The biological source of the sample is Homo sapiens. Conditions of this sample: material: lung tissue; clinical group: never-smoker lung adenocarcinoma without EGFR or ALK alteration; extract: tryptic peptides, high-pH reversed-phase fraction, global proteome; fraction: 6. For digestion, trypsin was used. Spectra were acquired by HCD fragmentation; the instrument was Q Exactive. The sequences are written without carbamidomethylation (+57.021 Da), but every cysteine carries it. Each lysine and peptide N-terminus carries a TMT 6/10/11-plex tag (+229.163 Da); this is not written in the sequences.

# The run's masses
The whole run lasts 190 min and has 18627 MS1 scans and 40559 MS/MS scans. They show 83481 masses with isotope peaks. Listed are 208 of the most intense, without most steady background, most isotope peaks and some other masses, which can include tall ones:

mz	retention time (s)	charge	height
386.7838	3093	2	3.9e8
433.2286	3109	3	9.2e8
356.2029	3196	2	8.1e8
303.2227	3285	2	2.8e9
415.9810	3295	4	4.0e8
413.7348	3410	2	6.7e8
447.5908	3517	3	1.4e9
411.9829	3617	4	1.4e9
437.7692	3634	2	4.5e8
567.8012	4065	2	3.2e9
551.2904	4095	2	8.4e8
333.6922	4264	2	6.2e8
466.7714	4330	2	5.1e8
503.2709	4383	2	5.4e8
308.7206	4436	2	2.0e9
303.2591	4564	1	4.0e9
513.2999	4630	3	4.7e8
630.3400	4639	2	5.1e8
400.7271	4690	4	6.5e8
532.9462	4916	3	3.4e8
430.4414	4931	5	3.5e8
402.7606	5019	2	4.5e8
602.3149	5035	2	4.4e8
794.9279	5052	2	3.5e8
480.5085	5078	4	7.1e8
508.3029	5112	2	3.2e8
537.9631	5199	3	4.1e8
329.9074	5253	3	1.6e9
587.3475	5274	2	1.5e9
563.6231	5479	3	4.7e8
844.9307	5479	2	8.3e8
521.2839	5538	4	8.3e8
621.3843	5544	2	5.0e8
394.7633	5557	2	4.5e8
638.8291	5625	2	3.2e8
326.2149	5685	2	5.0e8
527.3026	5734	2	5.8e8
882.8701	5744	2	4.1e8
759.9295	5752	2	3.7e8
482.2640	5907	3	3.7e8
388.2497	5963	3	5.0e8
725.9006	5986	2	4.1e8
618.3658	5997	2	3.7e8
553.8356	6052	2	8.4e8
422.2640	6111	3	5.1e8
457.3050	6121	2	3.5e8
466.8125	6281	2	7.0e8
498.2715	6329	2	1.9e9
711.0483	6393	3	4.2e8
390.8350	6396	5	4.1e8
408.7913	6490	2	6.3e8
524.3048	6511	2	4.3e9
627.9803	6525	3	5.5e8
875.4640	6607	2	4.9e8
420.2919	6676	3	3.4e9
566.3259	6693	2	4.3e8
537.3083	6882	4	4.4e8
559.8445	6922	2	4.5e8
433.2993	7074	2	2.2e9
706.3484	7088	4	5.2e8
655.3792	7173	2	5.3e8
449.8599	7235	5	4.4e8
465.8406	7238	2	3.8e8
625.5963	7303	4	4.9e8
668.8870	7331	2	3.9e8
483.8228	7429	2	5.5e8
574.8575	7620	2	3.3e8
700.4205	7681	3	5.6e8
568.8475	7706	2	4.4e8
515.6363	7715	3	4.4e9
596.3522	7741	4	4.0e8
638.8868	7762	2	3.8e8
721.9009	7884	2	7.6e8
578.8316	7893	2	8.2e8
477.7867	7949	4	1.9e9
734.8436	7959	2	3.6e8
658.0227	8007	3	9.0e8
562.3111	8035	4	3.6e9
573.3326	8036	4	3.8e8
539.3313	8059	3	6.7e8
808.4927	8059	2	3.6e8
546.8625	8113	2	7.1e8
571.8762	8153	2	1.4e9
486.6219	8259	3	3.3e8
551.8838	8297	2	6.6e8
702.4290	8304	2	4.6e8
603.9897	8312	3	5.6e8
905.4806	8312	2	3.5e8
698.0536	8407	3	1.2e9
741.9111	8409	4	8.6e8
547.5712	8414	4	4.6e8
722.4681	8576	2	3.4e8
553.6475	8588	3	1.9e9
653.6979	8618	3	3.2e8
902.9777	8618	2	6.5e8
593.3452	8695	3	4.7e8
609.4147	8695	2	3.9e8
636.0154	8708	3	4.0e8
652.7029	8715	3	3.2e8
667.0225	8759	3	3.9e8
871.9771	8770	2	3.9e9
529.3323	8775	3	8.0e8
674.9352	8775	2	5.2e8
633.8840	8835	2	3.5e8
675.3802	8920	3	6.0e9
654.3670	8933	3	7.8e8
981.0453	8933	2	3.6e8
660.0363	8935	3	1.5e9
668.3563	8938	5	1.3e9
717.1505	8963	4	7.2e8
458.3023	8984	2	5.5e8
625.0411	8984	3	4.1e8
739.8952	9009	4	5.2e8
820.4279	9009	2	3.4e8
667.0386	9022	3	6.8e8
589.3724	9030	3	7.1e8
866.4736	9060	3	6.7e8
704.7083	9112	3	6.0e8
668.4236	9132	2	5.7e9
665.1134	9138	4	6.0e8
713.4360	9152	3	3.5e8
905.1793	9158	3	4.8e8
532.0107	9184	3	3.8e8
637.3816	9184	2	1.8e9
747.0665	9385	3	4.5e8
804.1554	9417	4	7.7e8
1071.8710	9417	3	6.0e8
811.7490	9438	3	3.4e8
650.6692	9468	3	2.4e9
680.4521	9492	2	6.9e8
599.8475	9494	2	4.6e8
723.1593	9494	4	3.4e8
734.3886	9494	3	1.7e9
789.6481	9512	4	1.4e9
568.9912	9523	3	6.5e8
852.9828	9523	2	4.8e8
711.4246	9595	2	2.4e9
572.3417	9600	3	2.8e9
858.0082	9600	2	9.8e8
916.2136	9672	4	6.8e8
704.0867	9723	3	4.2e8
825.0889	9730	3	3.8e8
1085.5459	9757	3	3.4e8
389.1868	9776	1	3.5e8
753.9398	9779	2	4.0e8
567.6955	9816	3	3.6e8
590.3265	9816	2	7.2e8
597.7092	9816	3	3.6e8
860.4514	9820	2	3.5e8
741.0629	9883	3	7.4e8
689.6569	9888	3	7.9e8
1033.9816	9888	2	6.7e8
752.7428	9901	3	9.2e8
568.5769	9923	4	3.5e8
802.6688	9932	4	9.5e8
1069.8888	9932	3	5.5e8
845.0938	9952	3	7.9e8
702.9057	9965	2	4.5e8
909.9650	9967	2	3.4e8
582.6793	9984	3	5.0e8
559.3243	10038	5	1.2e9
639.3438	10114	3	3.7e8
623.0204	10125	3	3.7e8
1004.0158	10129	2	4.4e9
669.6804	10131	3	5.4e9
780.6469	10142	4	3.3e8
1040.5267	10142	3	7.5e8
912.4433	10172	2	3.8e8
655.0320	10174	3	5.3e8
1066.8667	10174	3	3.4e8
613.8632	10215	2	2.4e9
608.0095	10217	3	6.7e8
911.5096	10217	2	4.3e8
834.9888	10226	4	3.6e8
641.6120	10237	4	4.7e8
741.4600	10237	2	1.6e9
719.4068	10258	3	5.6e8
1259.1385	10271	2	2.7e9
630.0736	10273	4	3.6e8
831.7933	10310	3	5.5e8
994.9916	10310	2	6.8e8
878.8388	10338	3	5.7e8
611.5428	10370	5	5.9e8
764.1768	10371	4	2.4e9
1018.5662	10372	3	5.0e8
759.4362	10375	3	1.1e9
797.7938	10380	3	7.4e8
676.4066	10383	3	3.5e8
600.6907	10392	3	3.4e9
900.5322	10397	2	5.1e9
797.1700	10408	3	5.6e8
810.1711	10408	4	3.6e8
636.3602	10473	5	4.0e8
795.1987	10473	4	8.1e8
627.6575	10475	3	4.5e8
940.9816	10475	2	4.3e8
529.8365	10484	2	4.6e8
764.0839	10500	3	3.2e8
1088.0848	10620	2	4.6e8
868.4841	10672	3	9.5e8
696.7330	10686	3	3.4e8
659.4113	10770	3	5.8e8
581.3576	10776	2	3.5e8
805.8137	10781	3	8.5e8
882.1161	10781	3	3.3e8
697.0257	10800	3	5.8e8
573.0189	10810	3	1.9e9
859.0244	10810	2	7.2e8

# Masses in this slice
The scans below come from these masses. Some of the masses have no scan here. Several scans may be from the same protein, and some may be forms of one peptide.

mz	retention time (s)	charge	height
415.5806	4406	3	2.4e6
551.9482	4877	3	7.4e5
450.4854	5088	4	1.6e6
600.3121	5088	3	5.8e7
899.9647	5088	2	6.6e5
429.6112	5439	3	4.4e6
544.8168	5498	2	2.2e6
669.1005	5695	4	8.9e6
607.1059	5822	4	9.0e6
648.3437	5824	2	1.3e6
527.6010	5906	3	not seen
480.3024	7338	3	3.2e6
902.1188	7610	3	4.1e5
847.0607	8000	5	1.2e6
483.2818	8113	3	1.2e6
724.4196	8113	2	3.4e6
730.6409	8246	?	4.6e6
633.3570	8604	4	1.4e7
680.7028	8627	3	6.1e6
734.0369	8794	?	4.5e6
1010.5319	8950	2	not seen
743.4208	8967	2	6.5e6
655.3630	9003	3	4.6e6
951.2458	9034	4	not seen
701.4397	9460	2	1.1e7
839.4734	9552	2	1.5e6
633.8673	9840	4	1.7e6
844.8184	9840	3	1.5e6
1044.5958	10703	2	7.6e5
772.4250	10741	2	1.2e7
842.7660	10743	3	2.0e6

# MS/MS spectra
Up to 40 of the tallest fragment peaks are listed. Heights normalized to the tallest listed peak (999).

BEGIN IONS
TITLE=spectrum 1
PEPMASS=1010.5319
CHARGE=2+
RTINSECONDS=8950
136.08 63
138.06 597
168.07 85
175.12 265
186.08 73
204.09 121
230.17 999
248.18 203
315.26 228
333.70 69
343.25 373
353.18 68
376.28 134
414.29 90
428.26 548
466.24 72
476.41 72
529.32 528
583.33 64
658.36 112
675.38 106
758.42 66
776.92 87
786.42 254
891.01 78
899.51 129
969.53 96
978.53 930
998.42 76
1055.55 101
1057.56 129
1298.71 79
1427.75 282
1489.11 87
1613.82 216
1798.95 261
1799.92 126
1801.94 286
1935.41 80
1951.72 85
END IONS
Fragment annotation: 175.12 = y1+; 230.17 = whole tag; 315.26 = a1+; 343.25 = b1+; 414.29 = b2+; 428.26 = y4-CH4SO+; 529.32 = b3+; 658.36 = b4+; 758.42 = a5+; 786.42 = b5+; 899.51 = b6+; 978.53 = prec-CH4SO++; 1055.55 = b8-H2O+; 1057.56 = y10-CH4SO+; 1298.71 = y12-CH4SO+; 1427.75 = y13-CH4SO+; 1613.82 = y15-CH4SO+
Assignment: LADEQLSSVIQDM[+15.9949]AVR, 90%

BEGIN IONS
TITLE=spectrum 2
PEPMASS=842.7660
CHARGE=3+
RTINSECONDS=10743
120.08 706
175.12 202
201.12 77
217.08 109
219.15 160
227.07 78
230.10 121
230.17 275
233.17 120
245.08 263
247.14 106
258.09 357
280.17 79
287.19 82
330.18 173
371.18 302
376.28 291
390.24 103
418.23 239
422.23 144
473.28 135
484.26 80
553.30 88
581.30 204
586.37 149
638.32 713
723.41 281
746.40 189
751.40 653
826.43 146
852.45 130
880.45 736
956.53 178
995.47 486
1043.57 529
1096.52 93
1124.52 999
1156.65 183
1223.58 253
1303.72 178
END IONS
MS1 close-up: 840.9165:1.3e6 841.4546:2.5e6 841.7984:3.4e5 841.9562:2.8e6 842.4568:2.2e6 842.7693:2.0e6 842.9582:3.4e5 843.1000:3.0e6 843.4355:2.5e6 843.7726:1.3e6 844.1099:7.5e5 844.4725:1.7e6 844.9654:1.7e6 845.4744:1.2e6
Fragment annotation: 120.08 = imm. F; 175.12 = y1+; 201.12 = LS internal; 217.08 = EN[+0.9840]-CO internal; 219.15 = VF-CO internal; 227.07 = EN[+0.9840]-H2O internal; 230.10 = PC-CO internal; 230.17 = whole tag; 245.08 = EN[+0.9840] internal; 247.14 = VF internal; 258.09 = PC internal; 287.19 = b1+; 371.18 = LPC internal; 390.24 = a2+; 418.23 = b2+; 422.23 = y7++; 473.28 = y4+; 484.26 = LPCI internal; 553.30 = a3+; 581.30 = b3+; 586.37 = y5+; 638.32 = b4+; 723.41 = a5+; 746.40 = y6+; 751.40 = b5+; 826.43 = y7-NH3+; 852.45 = a6+; 880.45 = b6+; 956.53 = y8+; 995.47 = b7+; 1043.57 = y9+; 1096.52 = a8+; 1124.52 = b8+; 1156.65 = y10+; 1223.58 = b9+; 1303.72 = y11+
Assignment: GMYGIEN[+0.9840]EVFLSLPCILNAR, 99%

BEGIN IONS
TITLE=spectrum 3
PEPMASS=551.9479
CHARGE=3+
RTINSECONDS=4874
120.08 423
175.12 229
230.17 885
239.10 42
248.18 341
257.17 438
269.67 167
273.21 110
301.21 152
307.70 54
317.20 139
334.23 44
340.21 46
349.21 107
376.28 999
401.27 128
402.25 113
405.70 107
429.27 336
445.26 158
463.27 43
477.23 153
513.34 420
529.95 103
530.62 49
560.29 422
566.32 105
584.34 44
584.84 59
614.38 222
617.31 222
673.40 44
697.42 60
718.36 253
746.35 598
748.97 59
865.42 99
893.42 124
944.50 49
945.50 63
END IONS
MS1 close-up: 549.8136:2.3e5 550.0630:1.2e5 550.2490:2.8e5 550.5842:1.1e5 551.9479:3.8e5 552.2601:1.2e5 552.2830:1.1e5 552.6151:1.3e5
Fragment annotation: 120.08 = imm. F; 230.17 = whole tag; 257.17 = y2++; 307.70 = y3++; 317.20 = b1+; 376.28 = y1+; 445.26 = b2+; 513.34 = y2+; 530.62 = prec-CH4SO+++; 560.29 = b3+; 614.38 = y3+; 617.31 = b4+; 697.42 = y4-CH4SO+; 718.36 = a5+; 746.35 = b5+; 865.42 = a6+; 893.42 = b6+
Assignment: SQN[+0.9840]GEFM[+15.9949]THK, 99%

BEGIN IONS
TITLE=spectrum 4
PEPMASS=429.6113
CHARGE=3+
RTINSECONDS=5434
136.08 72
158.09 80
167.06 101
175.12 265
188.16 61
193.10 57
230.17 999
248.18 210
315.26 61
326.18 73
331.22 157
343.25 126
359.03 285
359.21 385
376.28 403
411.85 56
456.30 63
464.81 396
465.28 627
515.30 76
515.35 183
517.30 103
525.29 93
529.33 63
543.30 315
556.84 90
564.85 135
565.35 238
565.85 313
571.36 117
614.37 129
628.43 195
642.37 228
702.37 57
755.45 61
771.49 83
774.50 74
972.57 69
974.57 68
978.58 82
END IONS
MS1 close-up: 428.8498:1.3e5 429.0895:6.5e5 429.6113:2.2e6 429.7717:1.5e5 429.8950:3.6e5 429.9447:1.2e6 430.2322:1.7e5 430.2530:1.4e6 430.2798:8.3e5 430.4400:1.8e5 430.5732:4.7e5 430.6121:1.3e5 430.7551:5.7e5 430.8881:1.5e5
Fragment annotation: 230.17 = whole tag; 331.22 = a1+; 359.21 = b1+; 376.28 = y1+; 456.30 = y6-NH3++; 464.81 = y6++; 515.30 = a3+; 515.35 = y2-NH3+; 525.29 = b3-H2O+; 543.30 = b3+; 614.37 = a4+; 628.43 = y3-NH3+; 642.37 = b4+; 755.45 = b5+
Assignment: EPSVLRK, 99%

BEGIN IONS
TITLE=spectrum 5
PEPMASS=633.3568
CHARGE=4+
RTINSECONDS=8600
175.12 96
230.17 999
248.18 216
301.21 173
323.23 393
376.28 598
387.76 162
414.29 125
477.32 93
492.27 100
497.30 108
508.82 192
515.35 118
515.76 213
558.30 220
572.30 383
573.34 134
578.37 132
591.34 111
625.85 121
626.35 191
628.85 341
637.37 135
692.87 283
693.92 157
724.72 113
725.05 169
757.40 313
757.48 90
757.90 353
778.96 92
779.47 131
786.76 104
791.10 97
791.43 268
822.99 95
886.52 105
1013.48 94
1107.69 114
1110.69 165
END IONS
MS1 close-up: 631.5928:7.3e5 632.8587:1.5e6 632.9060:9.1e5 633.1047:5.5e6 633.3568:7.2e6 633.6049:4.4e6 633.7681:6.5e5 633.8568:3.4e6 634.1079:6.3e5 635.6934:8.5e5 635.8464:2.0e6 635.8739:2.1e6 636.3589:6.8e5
Fragment annotation: 230.17 = whole tag; 323.23 = y3++; 376.28 = y1+; 387.76 = y4++; 497.30 = b3-NH3+; 508.82 = y6++; 515.35 = y2-NH3+; 515.76 = b8++; 572.30 = b9++; 573.34 = y7++; 626.35 = b4-NH3+; 628.85 = b10++; 637.37 = y8++; 692.87 = b11++; 757.40 = b12++; 757.48 = y4-NH3+; 757.90 = b12++ M+1; 778.96 = y11++; 779.47 = y11++ M+1; 886.52 = y5-NH3+; 1013.48 = b8-NH3+
Assignment: GAREENSGLLQELEELRK as its M+1 isotope, 99%

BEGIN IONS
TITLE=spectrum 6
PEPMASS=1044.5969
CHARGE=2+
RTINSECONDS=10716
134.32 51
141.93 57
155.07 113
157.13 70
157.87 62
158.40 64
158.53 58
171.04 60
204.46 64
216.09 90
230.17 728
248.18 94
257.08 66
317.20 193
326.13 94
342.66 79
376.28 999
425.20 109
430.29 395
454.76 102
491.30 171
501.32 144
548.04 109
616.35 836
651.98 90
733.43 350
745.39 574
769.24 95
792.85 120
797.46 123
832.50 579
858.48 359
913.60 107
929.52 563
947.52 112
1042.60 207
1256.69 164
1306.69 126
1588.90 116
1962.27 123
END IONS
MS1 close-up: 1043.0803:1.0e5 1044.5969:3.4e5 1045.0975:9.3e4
Fragment annotation: 230.17 = whole tag; 317.20 = b1+; 376.28 = y1+; 430.29 = b2+; 491.30 = y2+; 501.32 = b3+; 616.35 = b4+; 733.43 = y4+; 745.39 = b5+; 832.50 = y5+; 858.48 = b6+; 929.52 = b7+; 947.52 = y6+; 1042.60 = b8+; 1256.69 = b10+
Assignment: SLADELALVDVLEDK, 99%

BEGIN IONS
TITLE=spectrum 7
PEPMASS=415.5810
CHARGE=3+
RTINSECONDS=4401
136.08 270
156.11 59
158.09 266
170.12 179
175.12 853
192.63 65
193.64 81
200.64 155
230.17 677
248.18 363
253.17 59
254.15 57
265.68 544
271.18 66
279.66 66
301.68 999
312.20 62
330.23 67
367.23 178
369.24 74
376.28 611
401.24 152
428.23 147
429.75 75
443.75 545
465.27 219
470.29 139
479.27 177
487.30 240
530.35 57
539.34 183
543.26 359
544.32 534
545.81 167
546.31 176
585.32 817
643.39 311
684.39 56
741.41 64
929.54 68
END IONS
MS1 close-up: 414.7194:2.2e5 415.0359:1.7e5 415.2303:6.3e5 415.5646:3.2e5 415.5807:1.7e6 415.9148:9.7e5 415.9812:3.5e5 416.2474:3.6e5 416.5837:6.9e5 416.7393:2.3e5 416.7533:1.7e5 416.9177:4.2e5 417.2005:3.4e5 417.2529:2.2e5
Fragment annotation: 158.09 = y1-NH3+; 175.12 = y1+; 193.64 = b1++; 230.17 = whole tag; 271.18 = y2-NH3+; 301.68 = b3++; 443.75 = b7++; 470.29 = b2-NH3+; 479.27 = b8++; 487.30 = y5+; 544.32 = y6+; 585.32 = b3-NH3+; 643.39 = y7+; 684.39 = b4-NH3+; 741.41 = b5-NH3+
Assignment: RTDVGAGALR, 99%

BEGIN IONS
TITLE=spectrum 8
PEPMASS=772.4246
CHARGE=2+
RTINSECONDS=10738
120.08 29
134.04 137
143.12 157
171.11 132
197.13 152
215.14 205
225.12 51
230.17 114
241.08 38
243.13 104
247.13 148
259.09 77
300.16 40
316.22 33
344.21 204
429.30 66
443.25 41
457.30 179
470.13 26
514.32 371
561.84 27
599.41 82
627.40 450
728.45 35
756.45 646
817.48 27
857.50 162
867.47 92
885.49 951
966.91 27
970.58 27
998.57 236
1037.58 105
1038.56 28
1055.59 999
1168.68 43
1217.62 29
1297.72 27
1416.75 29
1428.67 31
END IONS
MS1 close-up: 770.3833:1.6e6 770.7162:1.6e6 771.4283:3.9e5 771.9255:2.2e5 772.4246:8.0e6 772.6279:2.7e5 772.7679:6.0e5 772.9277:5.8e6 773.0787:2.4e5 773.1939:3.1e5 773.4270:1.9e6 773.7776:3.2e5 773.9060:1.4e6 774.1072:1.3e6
Fragment annotation: 134.04 = y1+; 143.12 = LG-CO internal; 171.11 = LG internal; 215.14 = LE-CO internal; 225.12 = LE-H2O internal; 230.17 = whole tag; 241.08 = EE-H2O internal; 243.13 = LE internal; 247.13 = y2+; 259.09 = EE internal; 300.16 = GLE internal; 316.22 = a1+; 344.21 = b1+; 429.30 = a2+; 457.30 = b2+; 514.32 = b3+; 599.41 = a4+; 627.40 = b4+; 728.45 = a5+; 756.45 = b5+; 857.50 = a6+; 867.47 = b6-H2O+; 885.49 = b6+; 970.58 = a7+; 998.57 = b7+; 1037.58 = b8-H2O+; 1038.56 = b8-NH3+; 1055.59 = b8+; 1168.68 = b9+; 1297.72 = b10+
Assignment: NLGLEELGIELD, 99%

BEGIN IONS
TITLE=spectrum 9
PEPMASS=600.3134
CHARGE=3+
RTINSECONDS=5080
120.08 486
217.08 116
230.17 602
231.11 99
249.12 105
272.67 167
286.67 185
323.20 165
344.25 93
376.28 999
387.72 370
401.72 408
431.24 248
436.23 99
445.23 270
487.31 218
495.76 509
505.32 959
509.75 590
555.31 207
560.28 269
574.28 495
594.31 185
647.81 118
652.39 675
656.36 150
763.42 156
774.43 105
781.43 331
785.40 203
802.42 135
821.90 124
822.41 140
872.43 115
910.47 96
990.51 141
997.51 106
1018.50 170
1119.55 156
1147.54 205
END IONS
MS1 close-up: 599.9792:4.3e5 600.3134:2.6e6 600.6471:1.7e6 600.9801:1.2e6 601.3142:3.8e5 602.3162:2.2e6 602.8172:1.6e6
Fragment annotation: 120.08 = imm. F; 217.08 = ES internal; 230.17 = whole tag; 286.67 = b3++; 376.28 = y1+; 401.72 = b5++; 436.23 = b6-H2O++; 445.23 = b6++; 487.31 = y2-H2O+; 505.32 = y2+; 509.75 = b7++; 555.31 = b3-NH3+; 574.28 = b8++; 594.31 = prec-H2O+++; 647.81 = b9++; 652.39 = y3+; 656.36 = b4-NH3+; 763.42 = y4-H2O+; 774.43 = a5+; 781.43 = y4+; 785.40 = b5-NH3+; 802.42 = b5+; 872.43 = b6-NH3+; 910.47 = y5+; 990.51 = a7+; 997.51 = y6+; 1018.50 = b7+; 1119.55 = a8+; 1147.54 = b8+
Assignment: RGETESEEFEK, 99%

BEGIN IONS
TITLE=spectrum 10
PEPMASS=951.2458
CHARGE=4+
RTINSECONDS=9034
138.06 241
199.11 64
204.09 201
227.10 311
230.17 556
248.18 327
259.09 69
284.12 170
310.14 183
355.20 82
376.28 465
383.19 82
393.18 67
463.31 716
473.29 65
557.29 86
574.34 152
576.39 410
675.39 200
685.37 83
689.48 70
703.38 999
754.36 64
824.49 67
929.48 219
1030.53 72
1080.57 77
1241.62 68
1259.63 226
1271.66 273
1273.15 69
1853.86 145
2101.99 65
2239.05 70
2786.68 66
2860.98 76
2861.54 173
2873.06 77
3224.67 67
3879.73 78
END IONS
Fragment annotation: 199.11 = EP-CO internal; 227.10 = EP internal; 230.17 = whole tag; 259.09 = EE internal; 284.12 = PEG internal; 376.28 = y1+; 383.19 = PEGV internal; 463.31 = y2+; 473.29 = b3+; 574.34 = b4+; 576.39 = y3+; 675.39 = a5+; 685.37 = b5-H2O+; 689.48 = y4+; 703.38 = b5+; 929.48 = b7+; 1030.53 = b8+; 1080.57 = y17++; 1241.62 = b10-H2O+; 1259.63 = b10+; 1271.66 = y21++
Assignment: AATTEPETTQPEGVVVNGREEEQTAEEILSK as its M+1 isotope, 90%

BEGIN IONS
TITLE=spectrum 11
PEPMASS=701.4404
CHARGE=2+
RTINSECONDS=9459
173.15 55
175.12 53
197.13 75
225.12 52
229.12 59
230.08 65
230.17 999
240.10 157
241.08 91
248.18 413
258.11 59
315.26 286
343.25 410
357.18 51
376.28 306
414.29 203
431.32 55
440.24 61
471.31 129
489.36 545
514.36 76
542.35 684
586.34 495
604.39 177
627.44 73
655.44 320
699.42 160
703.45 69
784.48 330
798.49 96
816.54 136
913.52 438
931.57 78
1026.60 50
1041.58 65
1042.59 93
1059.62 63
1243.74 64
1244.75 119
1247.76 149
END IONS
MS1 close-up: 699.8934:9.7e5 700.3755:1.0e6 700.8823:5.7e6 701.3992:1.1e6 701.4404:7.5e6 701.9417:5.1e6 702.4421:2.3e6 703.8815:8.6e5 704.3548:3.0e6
Fragment annotation: 229.12 = DL internal; 230.17 = whole tag; 315.26 = a1+; 343.25 = b1+; 357.18 = QDL internal; 376.28 = y1+; 471.31 = b2+; 489.36 = y2+; 586.34 = b3+; 604.39 = y3+; 699.42 = b4+; 703.45 = y4+; 798.49 = b5+; 816.54 = y5+; 913.52 = b6+; 931.57 = y6+; 1026.60 = b7+; 1042.59 = y7-NH3+; 1059.62 = y7+
Assignment: IQDLVDLK, 99%

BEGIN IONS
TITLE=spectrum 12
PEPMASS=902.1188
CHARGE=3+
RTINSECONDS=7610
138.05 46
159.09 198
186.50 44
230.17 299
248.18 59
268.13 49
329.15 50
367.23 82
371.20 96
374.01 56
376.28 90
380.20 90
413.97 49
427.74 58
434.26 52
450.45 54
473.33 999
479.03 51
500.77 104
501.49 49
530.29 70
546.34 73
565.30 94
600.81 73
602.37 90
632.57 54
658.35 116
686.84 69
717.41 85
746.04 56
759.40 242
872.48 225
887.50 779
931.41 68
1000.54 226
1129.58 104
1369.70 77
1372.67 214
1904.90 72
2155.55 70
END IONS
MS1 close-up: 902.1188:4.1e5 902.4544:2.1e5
Fragment annotation: 159.09 = imm. W; 230.17 = whole tag; 329.15 = QEA internal; 367.23 = b1+; 371.20 = b4-H2O++; 376.28 = y1+; 380.20 = b4++; 427.74 = b5-H2O++; 473.33 = y2+; 500.77 = b6++; 530.29 = b2+; 565.30 = b7++; 600.81 = b8++; 602.37 = y3+; 658.35 = b3+; 686.84 = b10++; 759.40 = b4+; 872.48 = b5+; 887.50 = y6+; 1000.54 = b6+; 1129.58 = b7+; 1372.67 = b10+
Assignment: HYQTIQEAGDWCVPSTEPK, 99%

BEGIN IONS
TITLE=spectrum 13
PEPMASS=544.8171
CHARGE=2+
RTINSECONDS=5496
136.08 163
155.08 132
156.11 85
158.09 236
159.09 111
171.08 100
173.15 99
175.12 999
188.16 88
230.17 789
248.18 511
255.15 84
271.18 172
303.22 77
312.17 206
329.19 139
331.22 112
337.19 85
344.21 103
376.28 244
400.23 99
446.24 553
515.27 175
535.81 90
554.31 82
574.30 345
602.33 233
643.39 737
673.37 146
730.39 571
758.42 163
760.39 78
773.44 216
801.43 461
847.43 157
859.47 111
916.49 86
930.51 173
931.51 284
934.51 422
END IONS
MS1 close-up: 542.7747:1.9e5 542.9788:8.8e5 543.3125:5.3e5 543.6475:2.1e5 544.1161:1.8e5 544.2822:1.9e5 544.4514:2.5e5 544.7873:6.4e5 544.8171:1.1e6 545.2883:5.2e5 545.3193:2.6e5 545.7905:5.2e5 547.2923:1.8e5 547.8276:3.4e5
Fragment annotation: 158.09 = y1-NH3+; 175.12 = y1+; 230.17 = whole tag; 271.18 = y2-NH3+; 303.22 = a1+; 331.22 = b1+; 446.24 = b2+; 535.81 = prec-H2O++; 602.33 = b4+; 643.39 = y7+; 673.37 = b5+; 730.39 = b6+; 758.42 = y8+; 773.44 = a7+; 801.43 = b7+
Assignment: TDVGAGALR, 99%

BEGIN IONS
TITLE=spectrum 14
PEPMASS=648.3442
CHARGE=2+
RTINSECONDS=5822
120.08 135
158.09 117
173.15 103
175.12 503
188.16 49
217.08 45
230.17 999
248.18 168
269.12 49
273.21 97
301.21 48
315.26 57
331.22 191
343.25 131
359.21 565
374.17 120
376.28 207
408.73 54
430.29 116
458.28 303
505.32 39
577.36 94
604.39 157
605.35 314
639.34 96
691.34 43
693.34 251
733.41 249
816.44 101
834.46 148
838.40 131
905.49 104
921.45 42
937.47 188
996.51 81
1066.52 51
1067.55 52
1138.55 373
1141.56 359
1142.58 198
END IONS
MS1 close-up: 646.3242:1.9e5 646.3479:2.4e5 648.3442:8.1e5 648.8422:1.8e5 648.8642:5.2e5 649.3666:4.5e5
Fragment annotation: 120.08 = imm. F; 158.09 = y1-NH3+; 175.12 = y1+; 217.08 = SE internal; 230.17 = whole tag; 331.22 = a1+; 359.21 = b1+; 374.17 = y3-NH3+; 430.29 = a2+; 458.28 = b2+; 577.36 = a3+; 605.35 = b3+; 639.34 = prec-H2O++; 691.34 = y6+; 733.41 = b4+; 816.44 = b5-H2O+; 834.46 = b5+; 838.40 = y7+; 905.49 = b6+; 937.47 = y8+
Assignment: EVFQTASER, 99%

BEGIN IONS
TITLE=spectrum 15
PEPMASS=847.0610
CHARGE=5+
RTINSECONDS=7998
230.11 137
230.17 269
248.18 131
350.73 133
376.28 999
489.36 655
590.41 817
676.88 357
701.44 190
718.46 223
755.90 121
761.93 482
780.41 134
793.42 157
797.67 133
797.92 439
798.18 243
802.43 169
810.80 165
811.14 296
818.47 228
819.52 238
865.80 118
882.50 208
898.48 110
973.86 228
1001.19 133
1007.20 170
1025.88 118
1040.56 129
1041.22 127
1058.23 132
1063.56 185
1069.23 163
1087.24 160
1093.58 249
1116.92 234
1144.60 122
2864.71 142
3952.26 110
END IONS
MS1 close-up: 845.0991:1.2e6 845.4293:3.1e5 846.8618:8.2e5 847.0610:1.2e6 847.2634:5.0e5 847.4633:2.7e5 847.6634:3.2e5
Fragment annotation: 230.11 = QT internal; 230.17 = whole tag; 350.73 = y4-H2O++; 376.28 = y1+; 489.36 = y2+; 590.41 = y3+; 676.88 = b10++; 701.44 = y4-NH3+; 718.46 = y4+; 761.93 = b12++; 818.47 = b13++; 819.52 = y5+; 882.50 = b14++
Assignment: ALIERPSQNNIGIQTM[+15.9949]ECSLRVPETVSAATQTIK as its M+1 isotope, 75%; ALIERPSQNNIGIQTMECSLRVP[+15.9949]ETVSAATQTIK as its M+1 isotope, 15%
The doubt is over which residue is modified.

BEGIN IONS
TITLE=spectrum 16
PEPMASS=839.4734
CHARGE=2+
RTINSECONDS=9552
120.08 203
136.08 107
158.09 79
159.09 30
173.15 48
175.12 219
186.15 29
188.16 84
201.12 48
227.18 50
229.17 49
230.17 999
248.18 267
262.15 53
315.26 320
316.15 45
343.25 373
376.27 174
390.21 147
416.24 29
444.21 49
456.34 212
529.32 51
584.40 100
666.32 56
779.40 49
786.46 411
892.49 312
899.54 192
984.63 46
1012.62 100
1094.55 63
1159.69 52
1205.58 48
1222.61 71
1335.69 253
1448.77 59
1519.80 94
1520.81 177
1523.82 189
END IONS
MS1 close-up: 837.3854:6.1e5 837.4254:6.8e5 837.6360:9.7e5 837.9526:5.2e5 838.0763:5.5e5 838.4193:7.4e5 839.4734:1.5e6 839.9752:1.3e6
Fragment annotation: 120.08 = imm. F; 158.09 = y1-NH3+; 175.12 = y1+; 227.18 = LL internal; 230.17 = whole tag; 262.15 = y2+; 315.26 = a1+; 316.15 = SDL internal; 343.25 = b1+; 390.21 = y3+; 444.21 = LQSD internal; 456.34 = b2+; 584.40 = b3+; 666.32 = y5+; 779.40 = y6+; 786.46 = b5+; 892.49 = y7+; 899.54 = b6+; 984.63 = a7+; 1012.62 = b7+; 1094.55 = y9+; 1159.69 = b8+; 1205.58 = y10-NH3+; 1222.61 = y10+; 1335.69 = y11+
Assignment: ILQSDLLFEQSR, 99%

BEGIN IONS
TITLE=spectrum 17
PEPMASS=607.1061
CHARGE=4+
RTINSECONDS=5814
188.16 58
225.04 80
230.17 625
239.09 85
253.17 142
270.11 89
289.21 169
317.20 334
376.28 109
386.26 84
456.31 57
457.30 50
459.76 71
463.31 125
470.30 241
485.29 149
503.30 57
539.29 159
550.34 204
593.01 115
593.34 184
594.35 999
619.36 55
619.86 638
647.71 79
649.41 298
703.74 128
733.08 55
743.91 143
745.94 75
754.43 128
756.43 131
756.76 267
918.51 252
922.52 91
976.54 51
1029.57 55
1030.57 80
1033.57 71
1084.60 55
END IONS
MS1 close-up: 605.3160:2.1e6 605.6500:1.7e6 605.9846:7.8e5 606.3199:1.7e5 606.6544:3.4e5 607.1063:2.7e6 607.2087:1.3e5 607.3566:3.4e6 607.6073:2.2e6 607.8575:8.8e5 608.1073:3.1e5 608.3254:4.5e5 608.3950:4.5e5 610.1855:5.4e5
Fragment annotation: 230.17 = whole tag; 270.11 = PGD internal; 289.21 = a1+; 317.20 = b1+; 376.28 = y1+; 386.26 = a2+; 457.30 = a3+; 459.76 = y7++; 463.31 = y2+; 470.30 = b5++; 485.29 = b3+; 503.30 = b10+++; 550.34 = y3+; 593.01 = b13+++; 593.34 = b13+++ M+1; 594.35 = y9++; 619.86 = b8++; 647.71 = y14+++; 649.41 = y4+; 703.74 = y16+++; 743.91 = y12++; 745.94 = b10-NH3++; 754.43 = PKPSD internal; 918.51 = y7+
Assignment: SPAPKPSDLRPGDVSSK, 99%

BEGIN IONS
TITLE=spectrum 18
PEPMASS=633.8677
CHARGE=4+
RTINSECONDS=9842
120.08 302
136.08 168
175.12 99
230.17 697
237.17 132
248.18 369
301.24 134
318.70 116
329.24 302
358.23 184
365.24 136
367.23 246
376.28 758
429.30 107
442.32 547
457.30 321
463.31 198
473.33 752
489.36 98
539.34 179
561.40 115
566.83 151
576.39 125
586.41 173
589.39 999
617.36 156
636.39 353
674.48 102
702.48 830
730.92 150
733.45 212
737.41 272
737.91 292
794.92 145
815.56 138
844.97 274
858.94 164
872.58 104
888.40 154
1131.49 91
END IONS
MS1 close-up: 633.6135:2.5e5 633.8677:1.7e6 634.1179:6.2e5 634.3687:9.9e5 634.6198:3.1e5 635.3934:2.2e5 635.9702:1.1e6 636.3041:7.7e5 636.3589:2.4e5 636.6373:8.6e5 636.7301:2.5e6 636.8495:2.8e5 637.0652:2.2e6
Fragment annotation: 120.08 = imm. F; 230.17 = whole tag; 237.17 = y2++; 301.24 = a1+; 329.24 = b1+; 376.28 = y1+; 442.32 = b2+; 473.33 = y2+; 561.40 = a3+; 586.41 = y3+; 589.39 = b3+; 674.48 = a4+; 702.48 = b4+; 737.41 = y11++; 737.91 = y11++ M+1; 794.92 = y12++; 815.56 = b5+; 858.94 = y14++; 872.58 = b6+
Assignment: VLFLLGADGGCITRQDLPK as its M+1 isotope, 99%

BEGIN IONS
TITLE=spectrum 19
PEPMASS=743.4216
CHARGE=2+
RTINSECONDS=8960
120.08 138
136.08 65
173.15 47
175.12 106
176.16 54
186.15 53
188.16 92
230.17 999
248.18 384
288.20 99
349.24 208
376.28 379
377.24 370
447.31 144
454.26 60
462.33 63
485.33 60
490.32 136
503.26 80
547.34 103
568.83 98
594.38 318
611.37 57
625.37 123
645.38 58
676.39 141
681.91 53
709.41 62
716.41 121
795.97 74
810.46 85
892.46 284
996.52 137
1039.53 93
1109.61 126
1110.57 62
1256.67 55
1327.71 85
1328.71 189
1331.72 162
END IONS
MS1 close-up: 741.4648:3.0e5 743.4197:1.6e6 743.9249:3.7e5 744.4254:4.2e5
Fragment annotation: 120.08 = imm. F; 230.17 = whole tag; 349.24 = a1+; 376.28 = y1+; 377.24 = b1+; 447.31 = y2+; 462.33 = a2+; 490.32 = b2+; 547.34 = b3+; 594.38 = y3+; 676.39 = b4+; 709.41 = y4+; 810.46 = y5+; 892.46 = b6+; 996.52 = y7+; 1039.53 = b7+; 1109.61 = y8+; 1110.57 = b8+
Assignment: FLGETDFAK, 99%

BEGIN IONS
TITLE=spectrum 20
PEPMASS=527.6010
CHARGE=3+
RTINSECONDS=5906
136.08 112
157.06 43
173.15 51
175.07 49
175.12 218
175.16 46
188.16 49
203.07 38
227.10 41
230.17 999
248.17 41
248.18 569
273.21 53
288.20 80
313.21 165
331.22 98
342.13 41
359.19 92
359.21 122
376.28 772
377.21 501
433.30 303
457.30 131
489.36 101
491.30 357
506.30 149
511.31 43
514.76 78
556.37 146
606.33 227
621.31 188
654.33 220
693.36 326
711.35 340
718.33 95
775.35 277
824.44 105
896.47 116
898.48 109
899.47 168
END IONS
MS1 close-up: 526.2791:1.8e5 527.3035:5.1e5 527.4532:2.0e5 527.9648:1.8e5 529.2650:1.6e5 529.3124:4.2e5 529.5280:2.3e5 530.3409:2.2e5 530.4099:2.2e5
Fragment annotation: 230.17 = whole tag; 342.13 = PED internal; 376.28 = y1+; 377.21 = b1+; 491.30 = y2+; 606.33 = y3+; 654.33 = b4-CH4SO+; 693.36 = y4+; 711.35 = b5-CH4SO+; 718.33 = b4+; 775.35 = b5+; 824.44 = b6-CH4SO+
Assignment: M[+15.9949]PEDGLSDDK, 99%

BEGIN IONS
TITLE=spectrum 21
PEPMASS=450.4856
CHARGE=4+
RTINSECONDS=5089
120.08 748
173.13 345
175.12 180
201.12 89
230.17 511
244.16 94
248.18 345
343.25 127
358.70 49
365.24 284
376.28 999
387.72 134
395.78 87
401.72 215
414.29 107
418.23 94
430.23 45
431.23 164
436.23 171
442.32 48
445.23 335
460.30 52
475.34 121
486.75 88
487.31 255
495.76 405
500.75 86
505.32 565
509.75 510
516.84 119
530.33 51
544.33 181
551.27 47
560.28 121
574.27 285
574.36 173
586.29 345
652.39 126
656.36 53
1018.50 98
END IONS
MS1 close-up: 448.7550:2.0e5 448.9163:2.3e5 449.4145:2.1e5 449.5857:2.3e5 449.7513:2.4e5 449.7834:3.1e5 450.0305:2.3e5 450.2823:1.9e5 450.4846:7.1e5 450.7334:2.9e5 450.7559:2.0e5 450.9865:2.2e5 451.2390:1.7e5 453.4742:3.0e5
The same neutral mass as scan 9, in a different charge state and at about the same time. Recurring here: that scan's b5++, b6++, b7+, b7++, b8++, y1+, y2+ and y3+.
Fragment annotation: 120.08 = imm. F; 230.17 = whole tag; 244.16 = y2-H2O++; 376.28 = y1+; 401.72 = b5++; 436.23 = b6-H2O++; 445.23 = b6++; 487.31 = y2-H2O+; 500.75 = b7-H2O++; 505.32 = y2+; 509.75 = b7++; 574.27 = b8++; 652.39 = y3+; 656.36 = b4-NH3+; 1018.50 = b7+
Assignment: RGETESEEFEK, 99%

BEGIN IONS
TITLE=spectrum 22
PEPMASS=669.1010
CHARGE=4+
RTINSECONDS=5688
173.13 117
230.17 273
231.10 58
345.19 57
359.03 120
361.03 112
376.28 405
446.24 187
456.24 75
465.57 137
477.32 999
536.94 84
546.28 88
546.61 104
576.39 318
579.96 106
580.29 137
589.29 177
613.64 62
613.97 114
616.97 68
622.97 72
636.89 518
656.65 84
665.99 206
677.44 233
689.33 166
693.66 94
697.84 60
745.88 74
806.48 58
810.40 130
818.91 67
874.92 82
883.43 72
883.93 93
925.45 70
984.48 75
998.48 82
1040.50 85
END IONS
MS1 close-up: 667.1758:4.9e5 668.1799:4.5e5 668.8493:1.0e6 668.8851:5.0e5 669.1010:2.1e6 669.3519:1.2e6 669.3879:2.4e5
Fragment annotation: 230.17 = whole tag; 231.10 = ET internal; 345.19 = b4++; 376.28 = y1+; 446.24 = b2+; 465.57 = b9+++; 477.32 = y2+; 546.28 = b11+++; 546.61 = b11+++ M+1; 576.39 = y3+; 589.29 = b12+++; 622.97 = b13+++; 665.99 = b14+++; 677.44 = y4+; 689.33 = b9-NH3++; 697.84 = b9++; 745.88 = b10-NH3++; 806.48 = y5+; 810.40 = b11-NH3++; 818.91 = b11++; 874.92 = b12-NH3++; 883.43 = b12++; 883.93 = b12++ M+1; 925.45 = b13-NH3++; 998.48 = b14++; 1040.50 = b15-NH3++
Assignment: SESRQERYEIEETETVTK as its M+1 isotope, 99%

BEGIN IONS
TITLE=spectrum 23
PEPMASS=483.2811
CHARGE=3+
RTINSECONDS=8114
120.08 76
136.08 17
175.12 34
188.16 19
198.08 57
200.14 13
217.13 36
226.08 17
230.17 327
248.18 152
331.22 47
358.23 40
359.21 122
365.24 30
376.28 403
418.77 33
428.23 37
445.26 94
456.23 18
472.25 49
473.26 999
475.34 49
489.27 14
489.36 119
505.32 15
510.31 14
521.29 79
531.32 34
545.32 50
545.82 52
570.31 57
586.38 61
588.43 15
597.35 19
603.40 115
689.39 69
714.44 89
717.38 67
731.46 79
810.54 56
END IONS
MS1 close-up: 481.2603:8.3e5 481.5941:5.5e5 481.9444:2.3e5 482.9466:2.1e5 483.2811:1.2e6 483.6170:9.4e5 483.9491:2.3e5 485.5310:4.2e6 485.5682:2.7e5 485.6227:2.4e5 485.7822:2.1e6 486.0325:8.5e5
Fragment annotation: 120.08 = imm. F; 230.17 = whole tag; 331.22 = a1+; 359.21 = b1+; 376.28 = y1+; 445.26 = a2+; 456.23 = b2-NH3+; 473.26 = b2+; 489.36 = y2+; 570.31 = b3+; 586.38 = y3-NH3+; 603.40 = y3+; 689.39 = a4+; 714.44 = y4-NH3+; 717.38 = b4+; 731.46 = y4+
Assignment: ENPFQNLK, 99%

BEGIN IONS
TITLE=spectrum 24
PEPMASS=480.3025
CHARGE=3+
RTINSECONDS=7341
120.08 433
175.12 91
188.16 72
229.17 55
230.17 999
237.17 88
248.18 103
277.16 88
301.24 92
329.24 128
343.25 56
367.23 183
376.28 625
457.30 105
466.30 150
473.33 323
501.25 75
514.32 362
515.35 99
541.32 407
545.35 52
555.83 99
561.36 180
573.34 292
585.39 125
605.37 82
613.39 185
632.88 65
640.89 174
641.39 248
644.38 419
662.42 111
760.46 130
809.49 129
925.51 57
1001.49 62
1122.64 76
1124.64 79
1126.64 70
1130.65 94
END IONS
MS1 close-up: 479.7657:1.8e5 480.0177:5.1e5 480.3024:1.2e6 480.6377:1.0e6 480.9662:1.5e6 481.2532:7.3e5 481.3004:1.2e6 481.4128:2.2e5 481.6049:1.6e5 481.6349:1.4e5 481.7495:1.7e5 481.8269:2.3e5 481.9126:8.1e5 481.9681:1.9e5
Fragment annotation: 120.08 = imm. F; 230.17 = whole tag; 301.24 = a1+; 329.24 = b1+; 376.28 = y1+; 457.30 = b2+; 514.32 = b3+; 515.35 = y2-NH3+; 555.83 = y7++; 585.39 = a4+; 613.39 = b4+; 662.42 = y3-NH3+; 760.46 = b5+; 809.49 = y4-NH3+
Assignment: VQGVFFRK, 99%

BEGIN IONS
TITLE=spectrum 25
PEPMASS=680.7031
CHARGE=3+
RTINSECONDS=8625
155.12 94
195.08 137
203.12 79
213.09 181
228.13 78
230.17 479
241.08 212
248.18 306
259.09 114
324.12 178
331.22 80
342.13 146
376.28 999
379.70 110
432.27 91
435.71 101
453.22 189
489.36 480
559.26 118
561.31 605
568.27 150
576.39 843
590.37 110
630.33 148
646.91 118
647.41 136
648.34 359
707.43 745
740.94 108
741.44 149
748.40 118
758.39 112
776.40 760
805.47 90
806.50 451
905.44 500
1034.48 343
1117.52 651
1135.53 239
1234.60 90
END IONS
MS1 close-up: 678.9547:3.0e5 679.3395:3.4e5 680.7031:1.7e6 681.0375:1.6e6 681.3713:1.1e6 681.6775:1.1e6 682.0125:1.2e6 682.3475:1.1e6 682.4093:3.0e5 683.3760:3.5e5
Fragment annotation: 230.17 = whole tag; 241.08 = EE-H2O internal; 259.09 = EE internal; 331.22 = b1+; 376.28 = y1+; 432.27 = b2+; 489.36 = y2+; 561.31 = b3+; 576.39 = y3+; 630.33 = b4-H2O+; 648.34 = b4+; 707.43 = y4+; 748.40 = a5+; 758.39 = b5-H2O+; 776.40 = b5+; 806.50 = y5+; 905.44 = b6+; 1034.48 = b7+; 1117.52 = b8-H2O+; 1135.53 = b8+; 1234.60 = b9+
Assignment: TTESQEETVVMSLK, 99%

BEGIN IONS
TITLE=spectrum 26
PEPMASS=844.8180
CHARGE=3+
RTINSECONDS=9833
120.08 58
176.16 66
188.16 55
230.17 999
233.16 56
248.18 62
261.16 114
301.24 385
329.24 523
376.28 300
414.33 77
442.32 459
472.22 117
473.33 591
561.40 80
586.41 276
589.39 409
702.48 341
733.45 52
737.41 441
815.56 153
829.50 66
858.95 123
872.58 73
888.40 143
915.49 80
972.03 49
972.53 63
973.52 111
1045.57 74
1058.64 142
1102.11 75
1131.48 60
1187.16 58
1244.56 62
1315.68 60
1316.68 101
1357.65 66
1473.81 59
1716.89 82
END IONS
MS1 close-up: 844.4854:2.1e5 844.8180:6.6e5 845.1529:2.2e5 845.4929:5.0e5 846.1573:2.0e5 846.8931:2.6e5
Fragment annotation: 120.08 = imm. F; 230.17 = whole tag; 233.16 = LF-CO internal; 261.16 = LF internal; 301.24 = a1+; 329.24 = b1+; 376.28 = y1+; 414.33 = a2+; 442.32 = b2+; 473.33 = y2+; 561.40 = a3+; 586.41 = y3+; 589.39 = b3+; 702.48 = b4+; 737.41 = y11++; 815.56 = b5+; 829.50 = y5+; 858.95 = y14++; 872.58 = b6+; 915.49 = y15++; 972.03 = y16++; 972.53 = y16++ M+1; 973.52 = b16++; 1045.57 = y17++; 1058.64 = b8+; 1102.11 = y18++; 1473.81 = y11+; 1716.89 = y14+
Assignment: VLFLLGADGGCITRQDLPK as its M+1 isotope, 99%

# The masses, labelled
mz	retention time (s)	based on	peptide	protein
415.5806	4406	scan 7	RTDVGAGALR	TP53BP1
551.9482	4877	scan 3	SQN[+0.9840]GEFM[+15.9949]THK	CALD1
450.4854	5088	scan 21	RGETESEEFEK	CALD1
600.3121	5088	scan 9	RGETESEEFEK	CALD1
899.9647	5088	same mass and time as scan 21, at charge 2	RGETESEEFEK	CALD1
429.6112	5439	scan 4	EPSVLRK	MMS19
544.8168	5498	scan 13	TDVGAGALR	TP53BP1
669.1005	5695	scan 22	SESRQERYEIEETETVTK as its M+1 isotope	CALD1
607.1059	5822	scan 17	SPAPKPSDLRPGDVSSK	CALD1
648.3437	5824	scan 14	EVFQTASER	MMS19
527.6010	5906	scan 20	M[+15.9949]PEDGLSDDK	CALD1
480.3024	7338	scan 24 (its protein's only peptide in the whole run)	VQGVFFRK	ACYP1 (rests on one peptide)
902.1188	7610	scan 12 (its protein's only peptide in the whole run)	HYQTIQEAGDWCVPSTEPK	PDK2 (rests on one peptide)
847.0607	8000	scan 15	ALIERPSQNNIGIQTM[+15.9949]ECSLRVPETVSAATQTIK as its M+1 isotope (site uncertain)	TP53BP1
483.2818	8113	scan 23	ENPFQNLK	TP53BP1
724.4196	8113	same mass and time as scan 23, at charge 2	ENPFQNLK	TP53BP1
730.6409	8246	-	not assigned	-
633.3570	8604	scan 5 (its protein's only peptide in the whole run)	GAREENSGLLQELEELRK as its M+1 isotope	CLIP1 (rests on one peptide)
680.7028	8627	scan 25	TTESQEETVVMSLK	CALD1
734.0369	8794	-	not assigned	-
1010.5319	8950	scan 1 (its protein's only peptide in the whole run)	LADEQLSSVIQDM[+15.9949]AVR	ABHD11 (rests on one peptide)
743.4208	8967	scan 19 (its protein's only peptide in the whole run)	FLGETDFAK	CLIP1 (rests on one peptide)
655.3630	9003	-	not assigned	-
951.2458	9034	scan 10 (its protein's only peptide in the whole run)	AATTEPETTQPEGVVVNGREEEQTAEEILSK as its M+1 isotope	ADD2 (rests on one peptide)
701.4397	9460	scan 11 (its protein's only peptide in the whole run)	IQDLVDLK	WDR19 (rests on one peptide)
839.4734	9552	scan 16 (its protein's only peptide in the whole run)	ILQSDLLFEQSR	ADAT1 (rests on one peptide)
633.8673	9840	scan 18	VLFLLGADGGCITRQDLPK as its M+1 isotope	NDUFS1
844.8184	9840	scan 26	VLFLLGADGGCITRQDLPK as its M+1 isotope	NDUFS1
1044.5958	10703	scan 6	SLADELALVDVLEDK	LDHB
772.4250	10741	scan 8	NLGLEELGIELD	DLD
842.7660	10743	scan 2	GMYGIEN[+0.9840]EVFLSLPCILNAR	LDHB

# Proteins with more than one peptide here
- Scans 2 and 6: 2 peptides of L-lactate dehydrogenase B chain (LDHB, P07195). These scans cover residues 44-58 and 280-299 of its 334 residues.
- Scans 3, 9, 17, 20, 21, 22 and 25: 6 peptides of Caldesmon (CALD1, Q05682). These scans cover residues 153-170, 216-229, 493-502, 543-553, 622-631 and 759-775 of its 793 residues.
- Scans 4 and 14: 2 peptides of MMS19 nucleotide excision repair protein homolog (MMS19, Q96T76). These scans cover residues 308-316 and 640-646 of its 1030 residues.
- Scans 5 and 19: 2 peptides of CAP-Gly domain-containing linker protein 1 (CLIP1, P30622). These scans cover residues 230-238 and 1060-1077 of its 1438 residues.
- Scans 7, 13, 15 and 23: 4 peptides of TP53-binding protein 1 (TP53BP1, Q12888). These scans cover residues 1142-1175, 1449-1458 and 1866-1873 of its 1972 residues.